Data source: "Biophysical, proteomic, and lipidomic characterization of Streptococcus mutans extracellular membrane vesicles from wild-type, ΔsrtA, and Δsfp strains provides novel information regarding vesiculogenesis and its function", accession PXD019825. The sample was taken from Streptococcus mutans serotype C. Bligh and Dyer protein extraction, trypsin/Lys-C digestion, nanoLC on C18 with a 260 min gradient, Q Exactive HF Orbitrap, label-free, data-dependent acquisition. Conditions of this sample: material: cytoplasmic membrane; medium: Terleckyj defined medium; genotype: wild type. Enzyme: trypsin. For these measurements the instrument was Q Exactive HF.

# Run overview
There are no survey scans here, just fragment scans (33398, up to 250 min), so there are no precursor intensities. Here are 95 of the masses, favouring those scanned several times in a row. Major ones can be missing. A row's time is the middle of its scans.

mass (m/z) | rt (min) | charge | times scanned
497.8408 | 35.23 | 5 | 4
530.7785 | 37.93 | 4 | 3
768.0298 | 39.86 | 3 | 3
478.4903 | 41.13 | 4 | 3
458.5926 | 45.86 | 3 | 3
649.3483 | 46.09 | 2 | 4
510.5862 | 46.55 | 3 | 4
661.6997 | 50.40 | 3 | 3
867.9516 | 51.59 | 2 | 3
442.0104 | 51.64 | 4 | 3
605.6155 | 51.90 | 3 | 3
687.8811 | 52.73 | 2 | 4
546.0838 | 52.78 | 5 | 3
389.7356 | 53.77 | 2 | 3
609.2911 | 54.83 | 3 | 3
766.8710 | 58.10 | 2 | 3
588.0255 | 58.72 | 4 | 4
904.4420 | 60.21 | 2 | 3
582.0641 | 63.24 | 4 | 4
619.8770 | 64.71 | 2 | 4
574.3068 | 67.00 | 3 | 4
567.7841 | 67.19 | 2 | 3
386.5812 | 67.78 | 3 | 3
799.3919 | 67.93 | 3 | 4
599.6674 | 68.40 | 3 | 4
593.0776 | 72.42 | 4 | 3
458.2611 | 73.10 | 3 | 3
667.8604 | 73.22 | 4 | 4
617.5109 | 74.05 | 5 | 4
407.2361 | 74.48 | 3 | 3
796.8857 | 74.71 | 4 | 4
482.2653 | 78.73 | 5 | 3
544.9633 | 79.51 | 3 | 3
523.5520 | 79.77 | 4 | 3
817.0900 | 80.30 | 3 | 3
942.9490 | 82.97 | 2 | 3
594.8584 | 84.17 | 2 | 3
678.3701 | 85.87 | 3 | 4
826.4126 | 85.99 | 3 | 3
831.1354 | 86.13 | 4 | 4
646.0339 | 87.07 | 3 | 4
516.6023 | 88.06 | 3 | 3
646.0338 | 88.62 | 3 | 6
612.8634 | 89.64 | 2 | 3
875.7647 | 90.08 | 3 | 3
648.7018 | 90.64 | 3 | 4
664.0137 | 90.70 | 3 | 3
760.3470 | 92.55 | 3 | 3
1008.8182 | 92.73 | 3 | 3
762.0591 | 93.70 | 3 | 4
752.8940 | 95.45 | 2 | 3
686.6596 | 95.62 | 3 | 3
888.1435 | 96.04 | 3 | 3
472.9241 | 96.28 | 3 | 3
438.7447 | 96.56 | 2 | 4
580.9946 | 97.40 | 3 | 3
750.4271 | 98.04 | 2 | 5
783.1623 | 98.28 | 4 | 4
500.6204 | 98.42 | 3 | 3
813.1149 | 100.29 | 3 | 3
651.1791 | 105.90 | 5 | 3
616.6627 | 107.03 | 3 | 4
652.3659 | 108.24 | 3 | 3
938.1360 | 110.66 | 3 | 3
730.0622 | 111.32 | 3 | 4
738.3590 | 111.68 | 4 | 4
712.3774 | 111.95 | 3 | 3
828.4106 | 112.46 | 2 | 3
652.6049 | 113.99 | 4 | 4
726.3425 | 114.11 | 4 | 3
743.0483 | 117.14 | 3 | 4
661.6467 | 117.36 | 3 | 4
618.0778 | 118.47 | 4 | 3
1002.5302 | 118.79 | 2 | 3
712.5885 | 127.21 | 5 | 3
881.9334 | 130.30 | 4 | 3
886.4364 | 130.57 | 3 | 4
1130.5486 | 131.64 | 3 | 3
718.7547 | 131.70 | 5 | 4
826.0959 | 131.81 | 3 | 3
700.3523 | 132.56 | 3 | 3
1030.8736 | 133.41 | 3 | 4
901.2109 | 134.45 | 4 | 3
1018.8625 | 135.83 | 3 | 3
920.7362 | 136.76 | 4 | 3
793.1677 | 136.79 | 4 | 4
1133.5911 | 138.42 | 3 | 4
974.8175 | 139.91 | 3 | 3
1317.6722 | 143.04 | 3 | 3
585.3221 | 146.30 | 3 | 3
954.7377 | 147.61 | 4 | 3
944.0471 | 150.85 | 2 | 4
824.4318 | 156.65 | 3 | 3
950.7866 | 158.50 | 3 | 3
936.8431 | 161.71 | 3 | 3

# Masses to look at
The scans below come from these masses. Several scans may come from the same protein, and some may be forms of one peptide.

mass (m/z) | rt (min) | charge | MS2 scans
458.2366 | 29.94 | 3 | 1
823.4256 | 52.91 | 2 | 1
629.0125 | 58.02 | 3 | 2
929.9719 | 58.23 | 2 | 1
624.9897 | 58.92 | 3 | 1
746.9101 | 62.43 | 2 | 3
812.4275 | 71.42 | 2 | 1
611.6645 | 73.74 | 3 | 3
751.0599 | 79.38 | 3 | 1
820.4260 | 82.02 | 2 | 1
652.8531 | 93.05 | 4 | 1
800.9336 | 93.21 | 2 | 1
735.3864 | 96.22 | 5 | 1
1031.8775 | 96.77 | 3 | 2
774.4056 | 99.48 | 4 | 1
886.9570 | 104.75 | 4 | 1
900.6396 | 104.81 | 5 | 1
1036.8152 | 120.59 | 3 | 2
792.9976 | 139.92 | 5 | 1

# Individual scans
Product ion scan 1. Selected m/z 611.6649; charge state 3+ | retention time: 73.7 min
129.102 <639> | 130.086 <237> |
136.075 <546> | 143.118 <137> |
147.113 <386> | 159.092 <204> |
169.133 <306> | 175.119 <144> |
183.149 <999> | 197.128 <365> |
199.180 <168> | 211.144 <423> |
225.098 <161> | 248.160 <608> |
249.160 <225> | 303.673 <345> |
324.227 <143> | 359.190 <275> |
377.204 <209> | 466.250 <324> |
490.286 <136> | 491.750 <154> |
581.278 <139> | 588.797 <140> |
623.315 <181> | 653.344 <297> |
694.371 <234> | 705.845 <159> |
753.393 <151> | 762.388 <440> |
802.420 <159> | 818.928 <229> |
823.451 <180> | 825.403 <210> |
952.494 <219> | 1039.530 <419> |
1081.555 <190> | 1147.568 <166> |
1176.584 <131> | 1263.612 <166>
Ions assigned:
m/z 129.102: y1-H2O
m/z 130.086: y1-NH3
m/z 136.075: immonium Y
m/z 147.113: y1
m/z 169.133: a2
m/z 183.149: int(PI-CO)
m/z 197.128: b2
m/z 211.144: int(PI)
m/z 225.098: int(SH)
m/z 248.160: y2
m/z 324.227: int(PIL)
m/z 359.190: y3-H2O
m/z 377.204: y3
m/z 490.286: y4
m/z 588.797: y10^2
m/z 623.315: y11-H2O^2
m/z 653.344: y5
m/z 705.845: y12^2
m/z 753.393: y13-H2O^2
m/z 762.388: y13^2
m/z 818.928: y14^2
m/z 823.451: y7
m/z 952.494: y8
m/z 1039.530: y9
m/z 1081.555: b10
m/z 1176.584: y10
m/z 1263.612: y11
Sequence: VPILFSHSEAVYIETK
Assignment confidence: almost certain
Source protein: Aspartate-semialdehyde dehydrogenase (asd, P10539)

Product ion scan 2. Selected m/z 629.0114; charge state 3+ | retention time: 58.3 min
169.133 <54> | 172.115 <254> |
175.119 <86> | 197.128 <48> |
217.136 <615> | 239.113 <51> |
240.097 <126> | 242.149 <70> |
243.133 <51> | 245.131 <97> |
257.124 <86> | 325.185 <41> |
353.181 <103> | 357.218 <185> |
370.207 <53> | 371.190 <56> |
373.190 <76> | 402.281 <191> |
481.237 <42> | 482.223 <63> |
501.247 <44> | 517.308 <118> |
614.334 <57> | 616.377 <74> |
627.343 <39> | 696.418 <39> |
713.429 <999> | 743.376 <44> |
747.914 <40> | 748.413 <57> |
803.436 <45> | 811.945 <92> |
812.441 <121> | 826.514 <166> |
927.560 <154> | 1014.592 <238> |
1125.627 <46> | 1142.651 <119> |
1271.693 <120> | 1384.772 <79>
Ions assigned:
m/z 169.133: int(PV-CO)
m/z 175.119: y1
m/z 197.128: int(PV)
m/z 217.136: a2
m/z 242.149: int(IQ)
m/z 243.133: int(LE)
m/z 245.131: b2
m/z 257.124: int(QQ)
m/z 353.181: int(QLE-H2O)
m/z 357.218: y6^2
m/z 370.207: int(IQQ)
m/z 371.190: int(QLE)
m/z 373.190: b3
m/z 402.281: y3
m/z 501.247: b4
m/z 517.308: y4
m/z 614.334: b5
m/z 616.377: y5
m/z 627.343: y11-H2O^2
m/z 713.429: y6
m/z 743.376: b6
m/z 747.914: y13-H2O^2
m/z 748.413: y13-NH3^2
m/z 811.945: y14-H2O^2
m/z 812.441: y14-NH3^2
m/z 826.514: y7
m/z 927.560: y8
m/z 1014.592: y9
m/z 1125.627: y10-NH3
m/z 1142.651: y10
m/z 1271.693: y11
m/z 1384.772: y12
Sequence: MIQQLEQSTLPVDKVR
Assignment confidence: almost certain
Source protein: Aspartate-semialdehyde dehydrogenase (asd, P10539)

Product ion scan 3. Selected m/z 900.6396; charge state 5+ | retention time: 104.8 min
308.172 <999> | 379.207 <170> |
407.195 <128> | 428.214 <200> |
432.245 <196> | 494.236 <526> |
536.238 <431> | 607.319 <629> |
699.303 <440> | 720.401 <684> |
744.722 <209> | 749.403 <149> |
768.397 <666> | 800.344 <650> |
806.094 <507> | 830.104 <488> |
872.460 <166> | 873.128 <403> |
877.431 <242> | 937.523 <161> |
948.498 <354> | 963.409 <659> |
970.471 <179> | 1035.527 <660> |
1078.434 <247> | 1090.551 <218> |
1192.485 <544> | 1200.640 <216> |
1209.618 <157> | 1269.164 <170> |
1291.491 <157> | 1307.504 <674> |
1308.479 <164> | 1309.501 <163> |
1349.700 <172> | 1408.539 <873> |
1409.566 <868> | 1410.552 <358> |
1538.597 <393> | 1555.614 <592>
Ions assigned:
m/z 308.172: b3
m/z 379.207: b4
m/z 407.195: y3
m/z 428.214: int(AQID)
m/z 494.236: b5
m/z 536.238: y4
m/z 607.319: b6
m/z 699.303: y5
m/z 720.401: b7
m/z 744.722: b21^3
m/z 768.397: b22^3
m/z 800.344: y6
m/z 806.094: b23^3
m/z 872.460: b25^3
m/z 948.498: b27^3
m/z 963.409: y7
m/z 1078.434: y8
m/z 1192.485: y9
m/z 1307.504: y10
m/z 1408.539: y11
m/z 1538.597: y12-NH3
m/z 1555.614: y12
Sequence: AVHADILPSGGDKKHYPIAFNALAQIDVFTDNDYTYEEMK selected as M+2
Assignment confidence: more likely than not
Alternatives: AVHADILPSGGDKKHYPIAFN[Deamidated]ALAQIDVFTDNDYTYEEMK selected as M+1 (less likely)
The 1 Da shift has two readings: isotope or deamidation.
Source protein: Aspartate-semialdehyde dehydrogenase (asd, P10539)

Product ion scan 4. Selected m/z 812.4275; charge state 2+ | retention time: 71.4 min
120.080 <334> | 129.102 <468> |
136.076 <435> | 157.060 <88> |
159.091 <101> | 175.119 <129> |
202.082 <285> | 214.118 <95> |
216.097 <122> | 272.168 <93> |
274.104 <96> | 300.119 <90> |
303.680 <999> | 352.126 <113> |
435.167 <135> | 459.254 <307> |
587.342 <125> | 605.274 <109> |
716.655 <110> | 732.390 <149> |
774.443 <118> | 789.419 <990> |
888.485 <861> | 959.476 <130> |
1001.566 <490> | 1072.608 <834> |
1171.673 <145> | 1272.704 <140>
Ions assigned:
m/z 136.076: immonium Y
m/z 175.119: y1
m/z 352.126: b3
m/z 435.167: b4-H2O
m/z 605.274: b6-H2O
m/z 732.390: y8
m/z 789.419: y9
m/z 888.485: y10
m/z 1001.566: y11
m/z 1072.608: y12
m/z 1171.673: y13
m/z 1272.704: y14
Sequence: MGYTVAIVGATGAVGTR
Assignment confidence: almost certain
Source protein: Aspartate-semialdehyde dehydrogenase (asd, P10539)

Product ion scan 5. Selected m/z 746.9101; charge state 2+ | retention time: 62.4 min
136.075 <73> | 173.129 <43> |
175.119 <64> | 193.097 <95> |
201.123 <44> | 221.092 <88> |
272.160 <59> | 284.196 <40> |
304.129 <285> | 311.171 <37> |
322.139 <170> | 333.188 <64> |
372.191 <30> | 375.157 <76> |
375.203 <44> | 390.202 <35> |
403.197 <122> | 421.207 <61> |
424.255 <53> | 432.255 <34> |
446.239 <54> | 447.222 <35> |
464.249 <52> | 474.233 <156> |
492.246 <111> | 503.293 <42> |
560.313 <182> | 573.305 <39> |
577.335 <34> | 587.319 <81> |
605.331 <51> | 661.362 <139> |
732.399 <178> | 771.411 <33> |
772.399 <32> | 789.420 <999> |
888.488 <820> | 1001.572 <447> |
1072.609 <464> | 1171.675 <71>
Against scan 4, this peptide measures about 131.03 Da lighter. The peaks in common include scan 4's y1, y8, y9, y10, y11, y12 and y13. Shifted by that mass: that scan's b3 to 221.092 (b2 here).
Ions assigned:
m/z 136.075: immonium Y
m/z 173.129: int(TV-CO)
m/z 175.119: y1
m/z 193.097: a2
m/z 201.123: int(TV)
m/z 221.092: b2
m/z 272.160: int(TVA)
m/z 284.196: int(VAI)
m/z 304.129: b3-H2O
m/z 322.139: b3
m/z 333.188: y3
m/z 403.197: b4-H2O
m/z 421.207: b4
m/z 432.255: y4
m/z 464.249: a5
m/z 474.233: b5-H2O
m/z 492.246: b5
m/z 503.293: y5
m/z 560.313: y6
m/z 577.335: y13-H2O^2
m/z 587.319: b6-H2O
m/z 605.331: b6
m/z 661.362: y7
m/z 732.399: y8
m/z 771.411: y9-H2O
m/z 772.399: y9-NH3
m/z 789.420: y9
m/z 888.488: y10
m/z 1001.572: y11
m/z 1072.609: y12
m/z 1171.675: y13
Sequence: GYTVAIVGATGAVGTR
Assignment confidence: almost certain
Source protein: Aspartate-semialdehyde dehydrogenase (asd, P10539)

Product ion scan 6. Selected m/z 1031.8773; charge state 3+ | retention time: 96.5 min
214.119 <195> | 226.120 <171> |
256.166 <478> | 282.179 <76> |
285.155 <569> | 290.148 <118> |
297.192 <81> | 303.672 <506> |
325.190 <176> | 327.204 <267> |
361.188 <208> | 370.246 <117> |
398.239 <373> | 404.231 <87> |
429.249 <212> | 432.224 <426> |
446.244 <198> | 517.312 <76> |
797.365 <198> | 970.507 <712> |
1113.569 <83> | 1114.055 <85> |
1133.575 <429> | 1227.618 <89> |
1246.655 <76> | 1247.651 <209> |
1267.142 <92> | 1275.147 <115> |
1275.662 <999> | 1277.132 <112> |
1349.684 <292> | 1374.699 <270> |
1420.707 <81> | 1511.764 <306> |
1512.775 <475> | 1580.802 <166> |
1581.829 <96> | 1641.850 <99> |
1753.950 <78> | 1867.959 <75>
Ions assigned:
m/z 226.120: int(PGA)
m/z 256.166: b3
m/z 285.155: int(NAV)
m/z 290.148: int(AAF)
m/z 327.204: b4
m/z 370.246: a5
m/z 398.239: b5
m/z 970.507: y10
m/z 1133.575: y11
m/z 1246.655: y12
m/z 1275.147: y24^2
m/z 1374.699: y13
m/z 1511.764: y14
m/z 1512.775: y14 M+1
m/z 1867.959: y17
Sequence: AAIAAFPGAVLEDDIKHQIYPQAANAVGSR
Assignment confidence: highly likely
Source protein: Aspartate-semialdehyde dehydrogenase (asd, P10539)

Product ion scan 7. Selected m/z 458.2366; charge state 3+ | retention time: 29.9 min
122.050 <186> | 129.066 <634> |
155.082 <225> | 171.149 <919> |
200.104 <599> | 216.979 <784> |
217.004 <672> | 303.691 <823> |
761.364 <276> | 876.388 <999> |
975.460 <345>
Ions assigned:
m/z 129.066: b2
m/z 200.104: b3
m/z 761.364: y6
m/z 876.388: y7
m/z 975.460: y8
Sequence: AGAVVVDNTSHFR
Assignment confidence: highly likely
Source protein: Aspartate-semialdehyde dehydrogenase (asd, P10539)

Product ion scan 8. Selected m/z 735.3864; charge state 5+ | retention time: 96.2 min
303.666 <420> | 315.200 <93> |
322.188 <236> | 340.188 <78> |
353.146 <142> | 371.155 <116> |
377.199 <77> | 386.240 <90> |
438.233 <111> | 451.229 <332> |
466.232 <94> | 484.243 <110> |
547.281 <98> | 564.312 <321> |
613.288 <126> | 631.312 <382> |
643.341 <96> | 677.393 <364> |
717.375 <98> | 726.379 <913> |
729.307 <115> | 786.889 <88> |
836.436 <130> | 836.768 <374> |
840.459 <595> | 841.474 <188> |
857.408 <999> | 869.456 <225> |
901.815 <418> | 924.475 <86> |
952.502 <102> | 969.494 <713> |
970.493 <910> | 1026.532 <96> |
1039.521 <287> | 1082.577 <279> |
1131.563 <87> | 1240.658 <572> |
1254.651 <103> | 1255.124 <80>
Relative to scan 1, the neutral mass is about 1839.92 Da heavier. The peaks in common include scan 1's y3, y8 and y9.
Ions assigned:
m/z 340.188: int(PEL)
m/z 377.199: y3
m/z 631.312: b5
m/z 717.375: b19^3
m/z 836.436: y22^3
m/z 836.768: y22^3 M+1
m/z 857.408: b7
m/z 869.456: y23^3
m/z 901.815: y24^3
m/z 952.502: y8
m/z 970.493: b8
m/z 1039.521: y9
m/z 1240.658: b22-NH3^2
Sequence: KIMEEPELPVSATC[Carbamidomethyl]VRVPILFSHSEAVYIETK
Assignment confidence: highly likely
Source protein: Aspartate-semialdehyde dehydrogenase (asd, P10539)

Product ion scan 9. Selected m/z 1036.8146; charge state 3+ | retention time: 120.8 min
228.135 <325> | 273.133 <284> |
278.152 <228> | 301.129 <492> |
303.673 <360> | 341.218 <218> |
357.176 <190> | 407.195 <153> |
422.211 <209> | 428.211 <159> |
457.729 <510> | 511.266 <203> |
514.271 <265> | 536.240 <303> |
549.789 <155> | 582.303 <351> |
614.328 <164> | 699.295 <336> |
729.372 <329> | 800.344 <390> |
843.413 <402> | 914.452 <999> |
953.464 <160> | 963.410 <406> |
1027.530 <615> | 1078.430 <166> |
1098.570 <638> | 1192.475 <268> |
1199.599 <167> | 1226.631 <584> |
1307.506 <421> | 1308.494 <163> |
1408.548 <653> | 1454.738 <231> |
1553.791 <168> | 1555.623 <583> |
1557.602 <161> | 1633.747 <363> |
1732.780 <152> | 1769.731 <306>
Ions assigned:
m/z 273.133: a2
m/z 278.152: y2
m/z 301.129: b2
m/z 357.176: int(QID)
m/z 407.195: y3
m/z 422.211: b7^2
m/z 428.211: int(AQID)
m/z 457.729: b8^2
m/z 511.266: b4
m/z 514.271: b9^2
m/z 536.240: y4
m/z 549.789: b10^2
m/z 582.303: b5
m/z 614.328: int(PIAFNA)
m/z 699.295: y5
m/z 729.372: b6
m/z 800.344: y6
m/z 843.413: b7
m/z 914.452: b8
m/z 963.410: y7
m/z 1027.530: b9
m/z 1078.430: y8
m/z 1098.570: b10
m/z 1192.475: y9
m/z 1226.631: b11
m/z 1307.506: y10
m/z 1408.548: y11
m/z 1454.738: b13
m/z 1555.623: y12
m/z 1769.731: y14
Sequence: HYPIAFNALAQIDVFTDNDYTYEEMK
Assignment confidence: almost certain
Source protein: Aspartate-semialdehyde dehydrogenase (asd, P10539)

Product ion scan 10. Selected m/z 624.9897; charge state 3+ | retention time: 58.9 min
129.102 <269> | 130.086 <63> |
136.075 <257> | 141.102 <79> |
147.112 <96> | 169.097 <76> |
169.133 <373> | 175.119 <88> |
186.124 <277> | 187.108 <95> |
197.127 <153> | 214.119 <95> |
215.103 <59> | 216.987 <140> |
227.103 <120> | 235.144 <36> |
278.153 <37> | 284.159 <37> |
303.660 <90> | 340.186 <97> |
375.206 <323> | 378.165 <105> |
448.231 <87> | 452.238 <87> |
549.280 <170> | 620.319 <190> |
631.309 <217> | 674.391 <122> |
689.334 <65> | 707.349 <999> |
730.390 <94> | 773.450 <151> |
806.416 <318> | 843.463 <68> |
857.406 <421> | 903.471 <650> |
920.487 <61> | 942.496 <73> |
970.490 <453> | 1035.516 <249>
Compared with scan 8, this peptide measures about 1799.95 Da lighter. Recurring here: that scan's b5, b7 and b8.
Ions assigned:
m/z 169.097: int(VS-H2O)
m/z 169.133: int(PV-CO)
m/z 175.119: y1
m/z 187.108: int(VS)
m/z 197.127: int(PV)
m/z 227.103: int(EP)
m/z 284.159: int(PVS)
m/z 340.186: int(PEL)
m/z 448.231: y3
m/z 452.238: y8^2
m/z 549.280: y4
m/z 620.319: y5
m/z 631.309: b5
m/z 689.334: y6-H2O
m/z 707.349: y6
m/z 806.416: y7
m/z 857.406: b7
m/z 903.471: y8
m/z 942.496: a8
m/z 970.490: b8
Sequence: KIMEEPELPVSATC[Propionamide]VR
Assignment confidence: more likely than not
Source protein: Aspartate-semialdehyde dehydrogenase (asd, P10539), if the peptide is right

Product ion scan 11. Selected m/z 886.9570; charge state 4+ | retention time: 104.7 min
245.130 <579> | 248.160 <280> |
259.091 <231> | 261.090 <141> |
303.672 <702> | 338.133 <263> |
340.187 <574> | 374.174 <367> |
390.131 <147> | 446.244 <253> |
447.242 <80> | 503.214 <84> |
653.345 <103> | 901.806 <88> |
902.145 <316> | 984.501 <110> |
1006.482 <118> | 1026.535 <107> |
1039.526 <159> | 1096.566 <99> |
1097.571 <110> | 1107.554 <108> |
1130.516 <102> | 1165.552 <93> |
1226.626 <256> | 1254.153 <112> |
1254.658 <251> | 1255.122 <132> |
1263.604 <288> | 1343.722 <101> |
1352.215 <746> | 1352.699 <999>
Compared with scan 8, the neutral mass is about 128.10 Da lighter. Shared peaks include scan 8's y9 and y24^3. Moved by the same mass: that scan's b5 to 503.214 (b4 here).
Ions assigned:
m/z 245.130: b2
m/z 248.160: y2
m/z 259.091: int(EE)
m/z 261.090: int(ME)
m/z 340.187: int(PEL)
m/z 374.174: b3
m/z 390.131: int(MEE)
m/z 503.214: b4
m/z 653.345: y5
m/z 901.806: y24^3
m/z 1039.526: y9
m/z 1254.153: y22^2
m/z 1254.658: y22^2 M+1
m/z 1263.604: y11
m/z 1352.215: y24^2
Sequence: IMEEPELPVSATC[Carbamidomethyl]VRVPILFSHSEAVYIETK
Assignment confidence: highly likely
Source protein: Aspartate-semialdehyde dehydrogenase (asd, P10539)

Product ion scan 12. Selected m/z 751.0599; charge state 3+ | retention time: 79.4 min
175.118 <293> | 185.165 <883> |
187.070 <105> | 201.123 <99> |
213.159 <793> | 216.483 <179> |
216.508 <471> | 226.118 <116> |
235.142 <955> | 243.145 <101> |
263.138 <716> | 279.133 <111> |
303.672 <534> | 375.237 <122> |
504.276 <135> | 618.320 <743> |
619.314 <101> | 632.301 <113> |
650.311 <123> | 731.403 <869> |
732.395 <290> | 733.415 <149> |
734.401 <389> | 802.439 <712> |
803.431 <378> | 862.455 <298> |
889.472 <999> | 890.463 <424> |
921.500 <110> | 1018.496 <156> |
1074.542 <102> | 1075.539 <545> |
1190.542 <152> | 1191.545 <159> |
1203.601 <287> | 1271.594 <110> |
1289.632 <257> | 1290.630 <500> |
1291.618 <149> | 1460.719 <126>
Ions assigned:
m/z 175.118: y1
m/z 185.165: a2
m/z 187.070: int(GQ[Deamidated])
m/z 201.123: int(TV)
m/z 213.159: b2
m/z 375.237: y3
m/z 504.276: y4
m/z 618.320: y5
m/z 731.403: y6
m/z 802.439: y7
m/z 862.455: b8
m/z 889.472: y8
m/z 1075.539: y10
m/z 1203.601: y12
m/z 1290.630: y13
m/z 1460.719: y15
Sequence: VIVSTYQAVSGAGQ[Deamidated]SAINETVR
Assignment confidence: almost certain
Source protein: Aspartate-semialdehyde dehydrogenase (asd, P10539)

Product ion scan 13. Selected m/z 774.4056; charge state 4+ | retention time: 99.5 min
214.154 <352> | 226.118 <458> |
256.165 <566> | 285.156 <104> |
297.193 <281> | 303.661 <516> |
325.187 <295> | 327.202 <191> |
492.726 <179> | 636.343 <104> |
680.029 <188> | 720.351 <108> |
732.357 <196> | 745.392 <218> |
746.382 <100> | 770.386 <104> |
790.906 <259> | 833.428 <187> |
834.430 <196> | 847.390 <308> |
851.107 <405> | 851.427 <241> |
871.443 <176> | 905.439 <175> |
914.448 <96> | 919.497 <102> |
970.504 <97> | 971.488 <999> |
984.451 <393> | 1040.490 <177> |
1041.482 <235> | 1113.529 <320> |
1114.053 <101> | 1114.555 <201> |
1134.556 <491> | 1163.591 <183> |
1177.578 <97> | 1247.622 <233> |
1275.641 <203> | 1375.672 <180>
Against scan 6, the neutral mass is about 0.98 Da heavier. The peaks in common include that scan's b3 and b4. Moved by the same mass, divided by the ion's charge: scan 6's y10 to 971.488, y11 to 1134.556, y12 to 1247.622, y13 to 1375.672, y24^2 to 1275.641.
Ions assigned:
m/z 226.118: int(PGA)
m/z 256.165: b3
m/z 285.156: int(NAV)
m/z 325.187: int(PGAV)
m/z 327.202: b4
m/z 745.392: y8
m/z 971.488: y10
m/z 1134.556: y11
m/z 1247.622: y12
m/z 1275.641: y24^2
m/z 1375.672: y13
Sequence: AAIAAFPGAVLEDDIKHQIYPQ[Deamidated]AANAVGSR
Assignment confidence: more likely than not
Alternatives: AAIAAFPGAVLEDDIKHQIYPQAAN[Deamidated]AVGSR (less likely)
Positional isomers that this scan does not fully resolve.
Source protein: Aspartate-semialdehyde dehydrogenase (asd, P10539)

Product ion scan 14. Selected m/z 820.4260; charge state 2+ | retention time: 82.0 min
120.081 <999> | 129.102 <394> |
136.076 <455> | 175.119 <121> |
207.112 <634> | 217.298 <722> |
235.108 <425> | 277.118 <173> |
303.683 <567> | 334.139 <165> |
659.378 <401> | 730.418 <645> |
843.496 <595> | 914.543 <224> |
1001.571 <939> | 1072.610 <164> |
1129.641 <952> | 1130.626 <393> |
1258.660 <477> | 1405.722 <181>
Compared with scan 4, the neutral mass is about 16.00 Da heavier. Recurring here: that scan's y1, y11 and y12.
Ions assigned:
m/z 136.076: immonium Y
m/z 175.119: y1
m/z 1001.571: y11
m/z 1072.610: y12
Sequence: M[Oxidation]GYTVAIVGATGAVGTR
Assignment confidence: about even
Source protein: Aspartate-semialdehyde dehydrogenase (asd, P10539), if the peptide is right

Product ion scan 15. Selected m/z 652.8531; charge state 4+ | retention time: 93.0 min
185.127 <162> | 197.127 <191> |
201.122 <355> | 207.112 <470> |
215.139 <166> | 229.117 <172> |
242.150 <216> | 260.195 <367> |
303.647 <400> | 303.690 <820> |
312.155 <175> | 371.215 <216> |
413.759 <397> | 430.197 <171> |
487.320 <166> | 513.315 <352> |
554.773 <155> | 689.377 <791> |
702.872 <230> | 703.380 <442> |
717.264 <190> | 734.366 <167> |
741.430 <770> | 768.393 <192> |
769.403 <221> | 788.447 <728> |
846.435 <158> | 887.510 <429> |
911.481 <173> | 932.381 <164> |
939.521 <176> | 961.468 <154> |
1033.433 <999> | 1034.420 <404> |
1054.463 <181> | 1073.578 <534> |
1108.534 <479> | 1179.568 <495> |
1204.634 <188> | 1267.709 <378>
Ions assigned:
m/z 260.195: y2
m/z 371.215: b6^2
m/z 487.320: y4
m/z 513.315: b4
m/z 689.377: y6
m/z 702.872: b12^2
m/z 741.430: b6
m/z 768.393: b13^2
m/z 788.447: y7
m/z 887.510: y8
m/z 1073.578: y9
m/z 1204.634: y10
m/z 1267.709: b11
Sequence: IRKDLDIENGIHMWVVSDNLLK
Assignment confidence: highly likely
Source protein: Aspartate-semialdehyde dehydrogenase (asd, P10539)

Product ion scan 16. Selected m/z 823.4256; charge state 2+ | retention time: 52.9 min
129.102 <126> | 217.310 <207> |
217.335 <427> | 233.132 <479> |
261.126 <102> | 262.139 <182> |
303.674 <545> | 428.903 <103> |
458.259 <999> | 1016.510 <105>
Ions assigned:
m/z 129.102: y1-H2O
m/z 233.132: a2
m/z 261.126: b2
m/z 262.139: y2
m/z 458.259: y4
m/z 1016.510: y9
Sequence: M[Oxidation]IQQLEQSTLPVDK
Assignment confidence: highly likely
Source protein: Aspartate-semialdehyde dehydrogenase (asd, P10539)

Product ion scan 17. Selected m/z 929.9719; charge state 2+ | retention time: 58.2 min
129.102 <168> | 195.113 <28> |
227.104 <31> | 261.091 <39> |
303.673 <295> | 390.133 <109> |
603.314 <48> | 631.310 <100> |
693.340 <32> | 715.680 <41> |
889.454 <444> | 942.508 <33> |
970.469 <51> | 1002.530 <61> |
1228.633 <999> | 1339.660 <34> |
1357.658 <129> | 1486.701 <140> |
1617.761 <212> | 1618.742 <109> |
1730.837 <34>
Ions assigned:
m/z 227.104: int(EP)
m/z 261.091: int(ME)
m/z 390.133: int(MEE)
m/z 603.314: a5
m/z 631.310: b5
m/z 693.340: y6
m/z 889.454: y8
m/z 1002.530: y9
m/z 1228.633: y11
m/z 1339.660: y12-H2O
m/z 1357.658: y12
m/z 1486.701: y13
m/z 1617.761: y14
m/z 1730.837: y15
Sequence: KIMEEPELPVSATC[Carbamidomethyl]VR
Assignment confidence: almost certain
Source protein: Aspartate-semialdehyde dehydrogenase (asd, P10539)

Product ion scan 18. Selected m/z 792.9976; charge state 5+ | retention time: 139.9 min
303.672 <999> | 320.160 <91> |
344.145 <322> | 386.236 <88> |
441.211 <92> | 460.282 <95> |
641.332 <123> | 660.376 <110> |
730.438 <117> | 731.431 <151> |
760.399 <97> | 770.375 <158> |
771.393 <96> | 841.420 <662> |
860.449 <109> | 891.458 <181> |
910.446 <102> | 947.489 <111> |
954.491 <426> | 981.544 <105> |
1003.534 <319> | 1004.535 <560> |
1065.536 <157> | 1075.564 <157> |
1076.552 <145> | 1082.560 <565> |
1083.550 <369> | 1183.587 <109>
Ions assigned:
m/z 344.145: b3
m/z 641.332: y5
m/z 770.375: y6
m/z 841.420: y7
m/z 954.491: y8
m/z 1065.536: y9-NH3
m/z 1082.560: y9
Sequence: DLDIEN[Deamidated]GIHMWVVSDNLLKGAAWNSVQIAESLHER
Assignment confidence: less likely
Alternatives: DLDIENGIHMWVVSDNLLKGAAWNSVQIAESLHER selected as M+1 (less likely); DLDIENGIHMWVVSDN[Deamidated]LLKGAAWNSVQIAESLHER (less likely); DLDIENGIHMWVVSDNLLKGAAWN[Deamidated]SVQIAESLHER (less likely)
The 1 Da shift has two readings: isotope or deamidation.
Source protein: Aspartate-semialdehyde dehydrogenase (asd, P10539), if the peptide is right

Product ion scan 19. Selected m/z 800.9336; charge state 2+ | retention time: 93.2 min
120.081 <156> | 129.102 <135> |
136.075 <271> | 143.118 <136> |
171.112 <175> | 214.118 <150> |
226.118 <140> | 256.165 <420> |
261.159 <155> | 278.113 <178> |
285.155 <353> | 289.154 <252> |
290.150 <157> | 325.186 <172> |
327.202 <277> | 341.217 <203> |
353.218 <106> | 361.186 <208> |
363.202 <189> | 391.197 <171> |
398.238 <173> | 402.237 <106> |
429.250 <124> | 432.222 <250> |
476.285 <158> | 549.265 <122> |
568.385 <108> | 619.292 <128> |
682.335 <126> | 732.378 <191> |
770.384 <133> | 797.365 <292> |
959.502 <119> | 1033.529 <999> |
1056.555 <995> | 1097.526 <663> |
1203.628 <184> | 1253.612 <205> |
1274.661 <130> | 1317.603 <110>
Against scan 6, this peptide measures about 1492.76 Da lighter. The peaks in common include scan 6's b3, b4 and b5.
Ions assigned:
m/z 120.081: immonium F
m/z 129.102: y1-H2O
m/z 226.118: int(PGA)
m/z 256.165: b3
m/z 290.150: int(AAF)
m/z 325.186: int(PGAV)
m/z 327.202: b4
m/z 398.238: b5
m/z 619.292: y5
m/z 732.378: y6
m/z 959.502: y9
m/z 1056.555: y10
m/z 1203.628: y11
m/z 1274.661: y12
Sequence: AAIAAFPGAVLEDDIK
Assignment confidence: highly likely
Source protein: Aspartate-semialdehyde dehydrogenase (asd, P10539)
Looks chimeric with: GLIGYPTEFLSM[Oxidation]TR (2+), giving b2 171.112, b4 341.217, y6 770.384, y9 1097.526, y11 1317.603

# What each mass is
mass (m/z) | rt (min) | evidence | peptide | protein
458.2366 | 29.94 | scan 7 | AGAVVVDNTSHFR | asd
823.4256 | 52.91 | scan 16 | M[Oxidation]IQQLEQSTLPVDK | asd
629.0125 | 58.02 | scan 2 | MIQQLEQSTLPVDKVR | asd
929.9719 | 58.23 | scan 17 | KIMEEPELPVSATC[Carbamidomethyl]VR | asd
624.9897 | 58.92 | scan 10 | KIMEEPELPVSATC[Propionamide]VR (uncertain) | asd, if the peptide is right
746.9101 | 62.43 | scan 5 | GYTVAIVGATGAVGTR | asd
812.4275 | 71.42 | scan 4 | MGYTVAIVGATGAVGTR | asd
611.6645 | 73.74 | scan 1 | VPILFSHSEAVYIETK | asd
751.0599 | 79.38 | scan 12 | VIVSTYQAVSGAGQ[Deamidated]SAINETVR | asd
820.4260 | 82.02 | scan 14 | M[Oxidation]GYTVAIVGATGAVGTR (uncertain) | asd, if the peptide is right
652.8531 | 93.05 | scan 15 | IRKDLDIENGIHMWVVSDNLLK | asd
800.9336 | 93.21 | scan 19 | AAIAAFPGAVLEDDIK | asd
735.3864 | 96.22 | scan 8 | KIMEEPELPVSATC[Carbamidomethyl]VRVPILFSHSEAVYIETK | asd
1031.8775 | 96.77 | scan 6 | AAIAAFPGAVLEDDIKHQIYPQAANAVGSR | asd
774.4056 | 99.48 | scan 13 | AAIAAFPGAVLEDDIKHQIYPQ[Deamidated]AANAVGSR (site uncertain) | asd
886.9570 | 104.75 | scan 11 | IMEEPELPVSATC[Carbamidomethyl]VRVPILFSHSEAVYIETK | asd
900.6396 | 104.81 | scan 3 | AVHADILPSGGDKKHYPIAFNALAQIDVFTDNDYTYEEMK selected as M+2 (uncertain) | asd
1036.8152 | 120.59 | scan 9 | HYPIAFNALAQIDVFTDNDYTYEEMK | asd
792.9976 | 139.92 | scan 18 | DLDIEN[Deamidated]GIHMWVVSDNLLKGAAWNSVQIAESLHER (only a guess) | asd, if the peptide is right

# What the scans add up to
- Scans 1, 2, 3, 4, 5, 6, 7, 8, 9, 11, 12, 13, 15, 16, 17 and 19: 15 peptides of Aspartate-semialdehyde dehydrogenase (asd, P10539). These scans cover residues 1-33, 87-99, 149-170, 184-223, 230-261, 271-300 and 307-328 of its 358 residues. Scans 10, 14 and 18 may belong here too.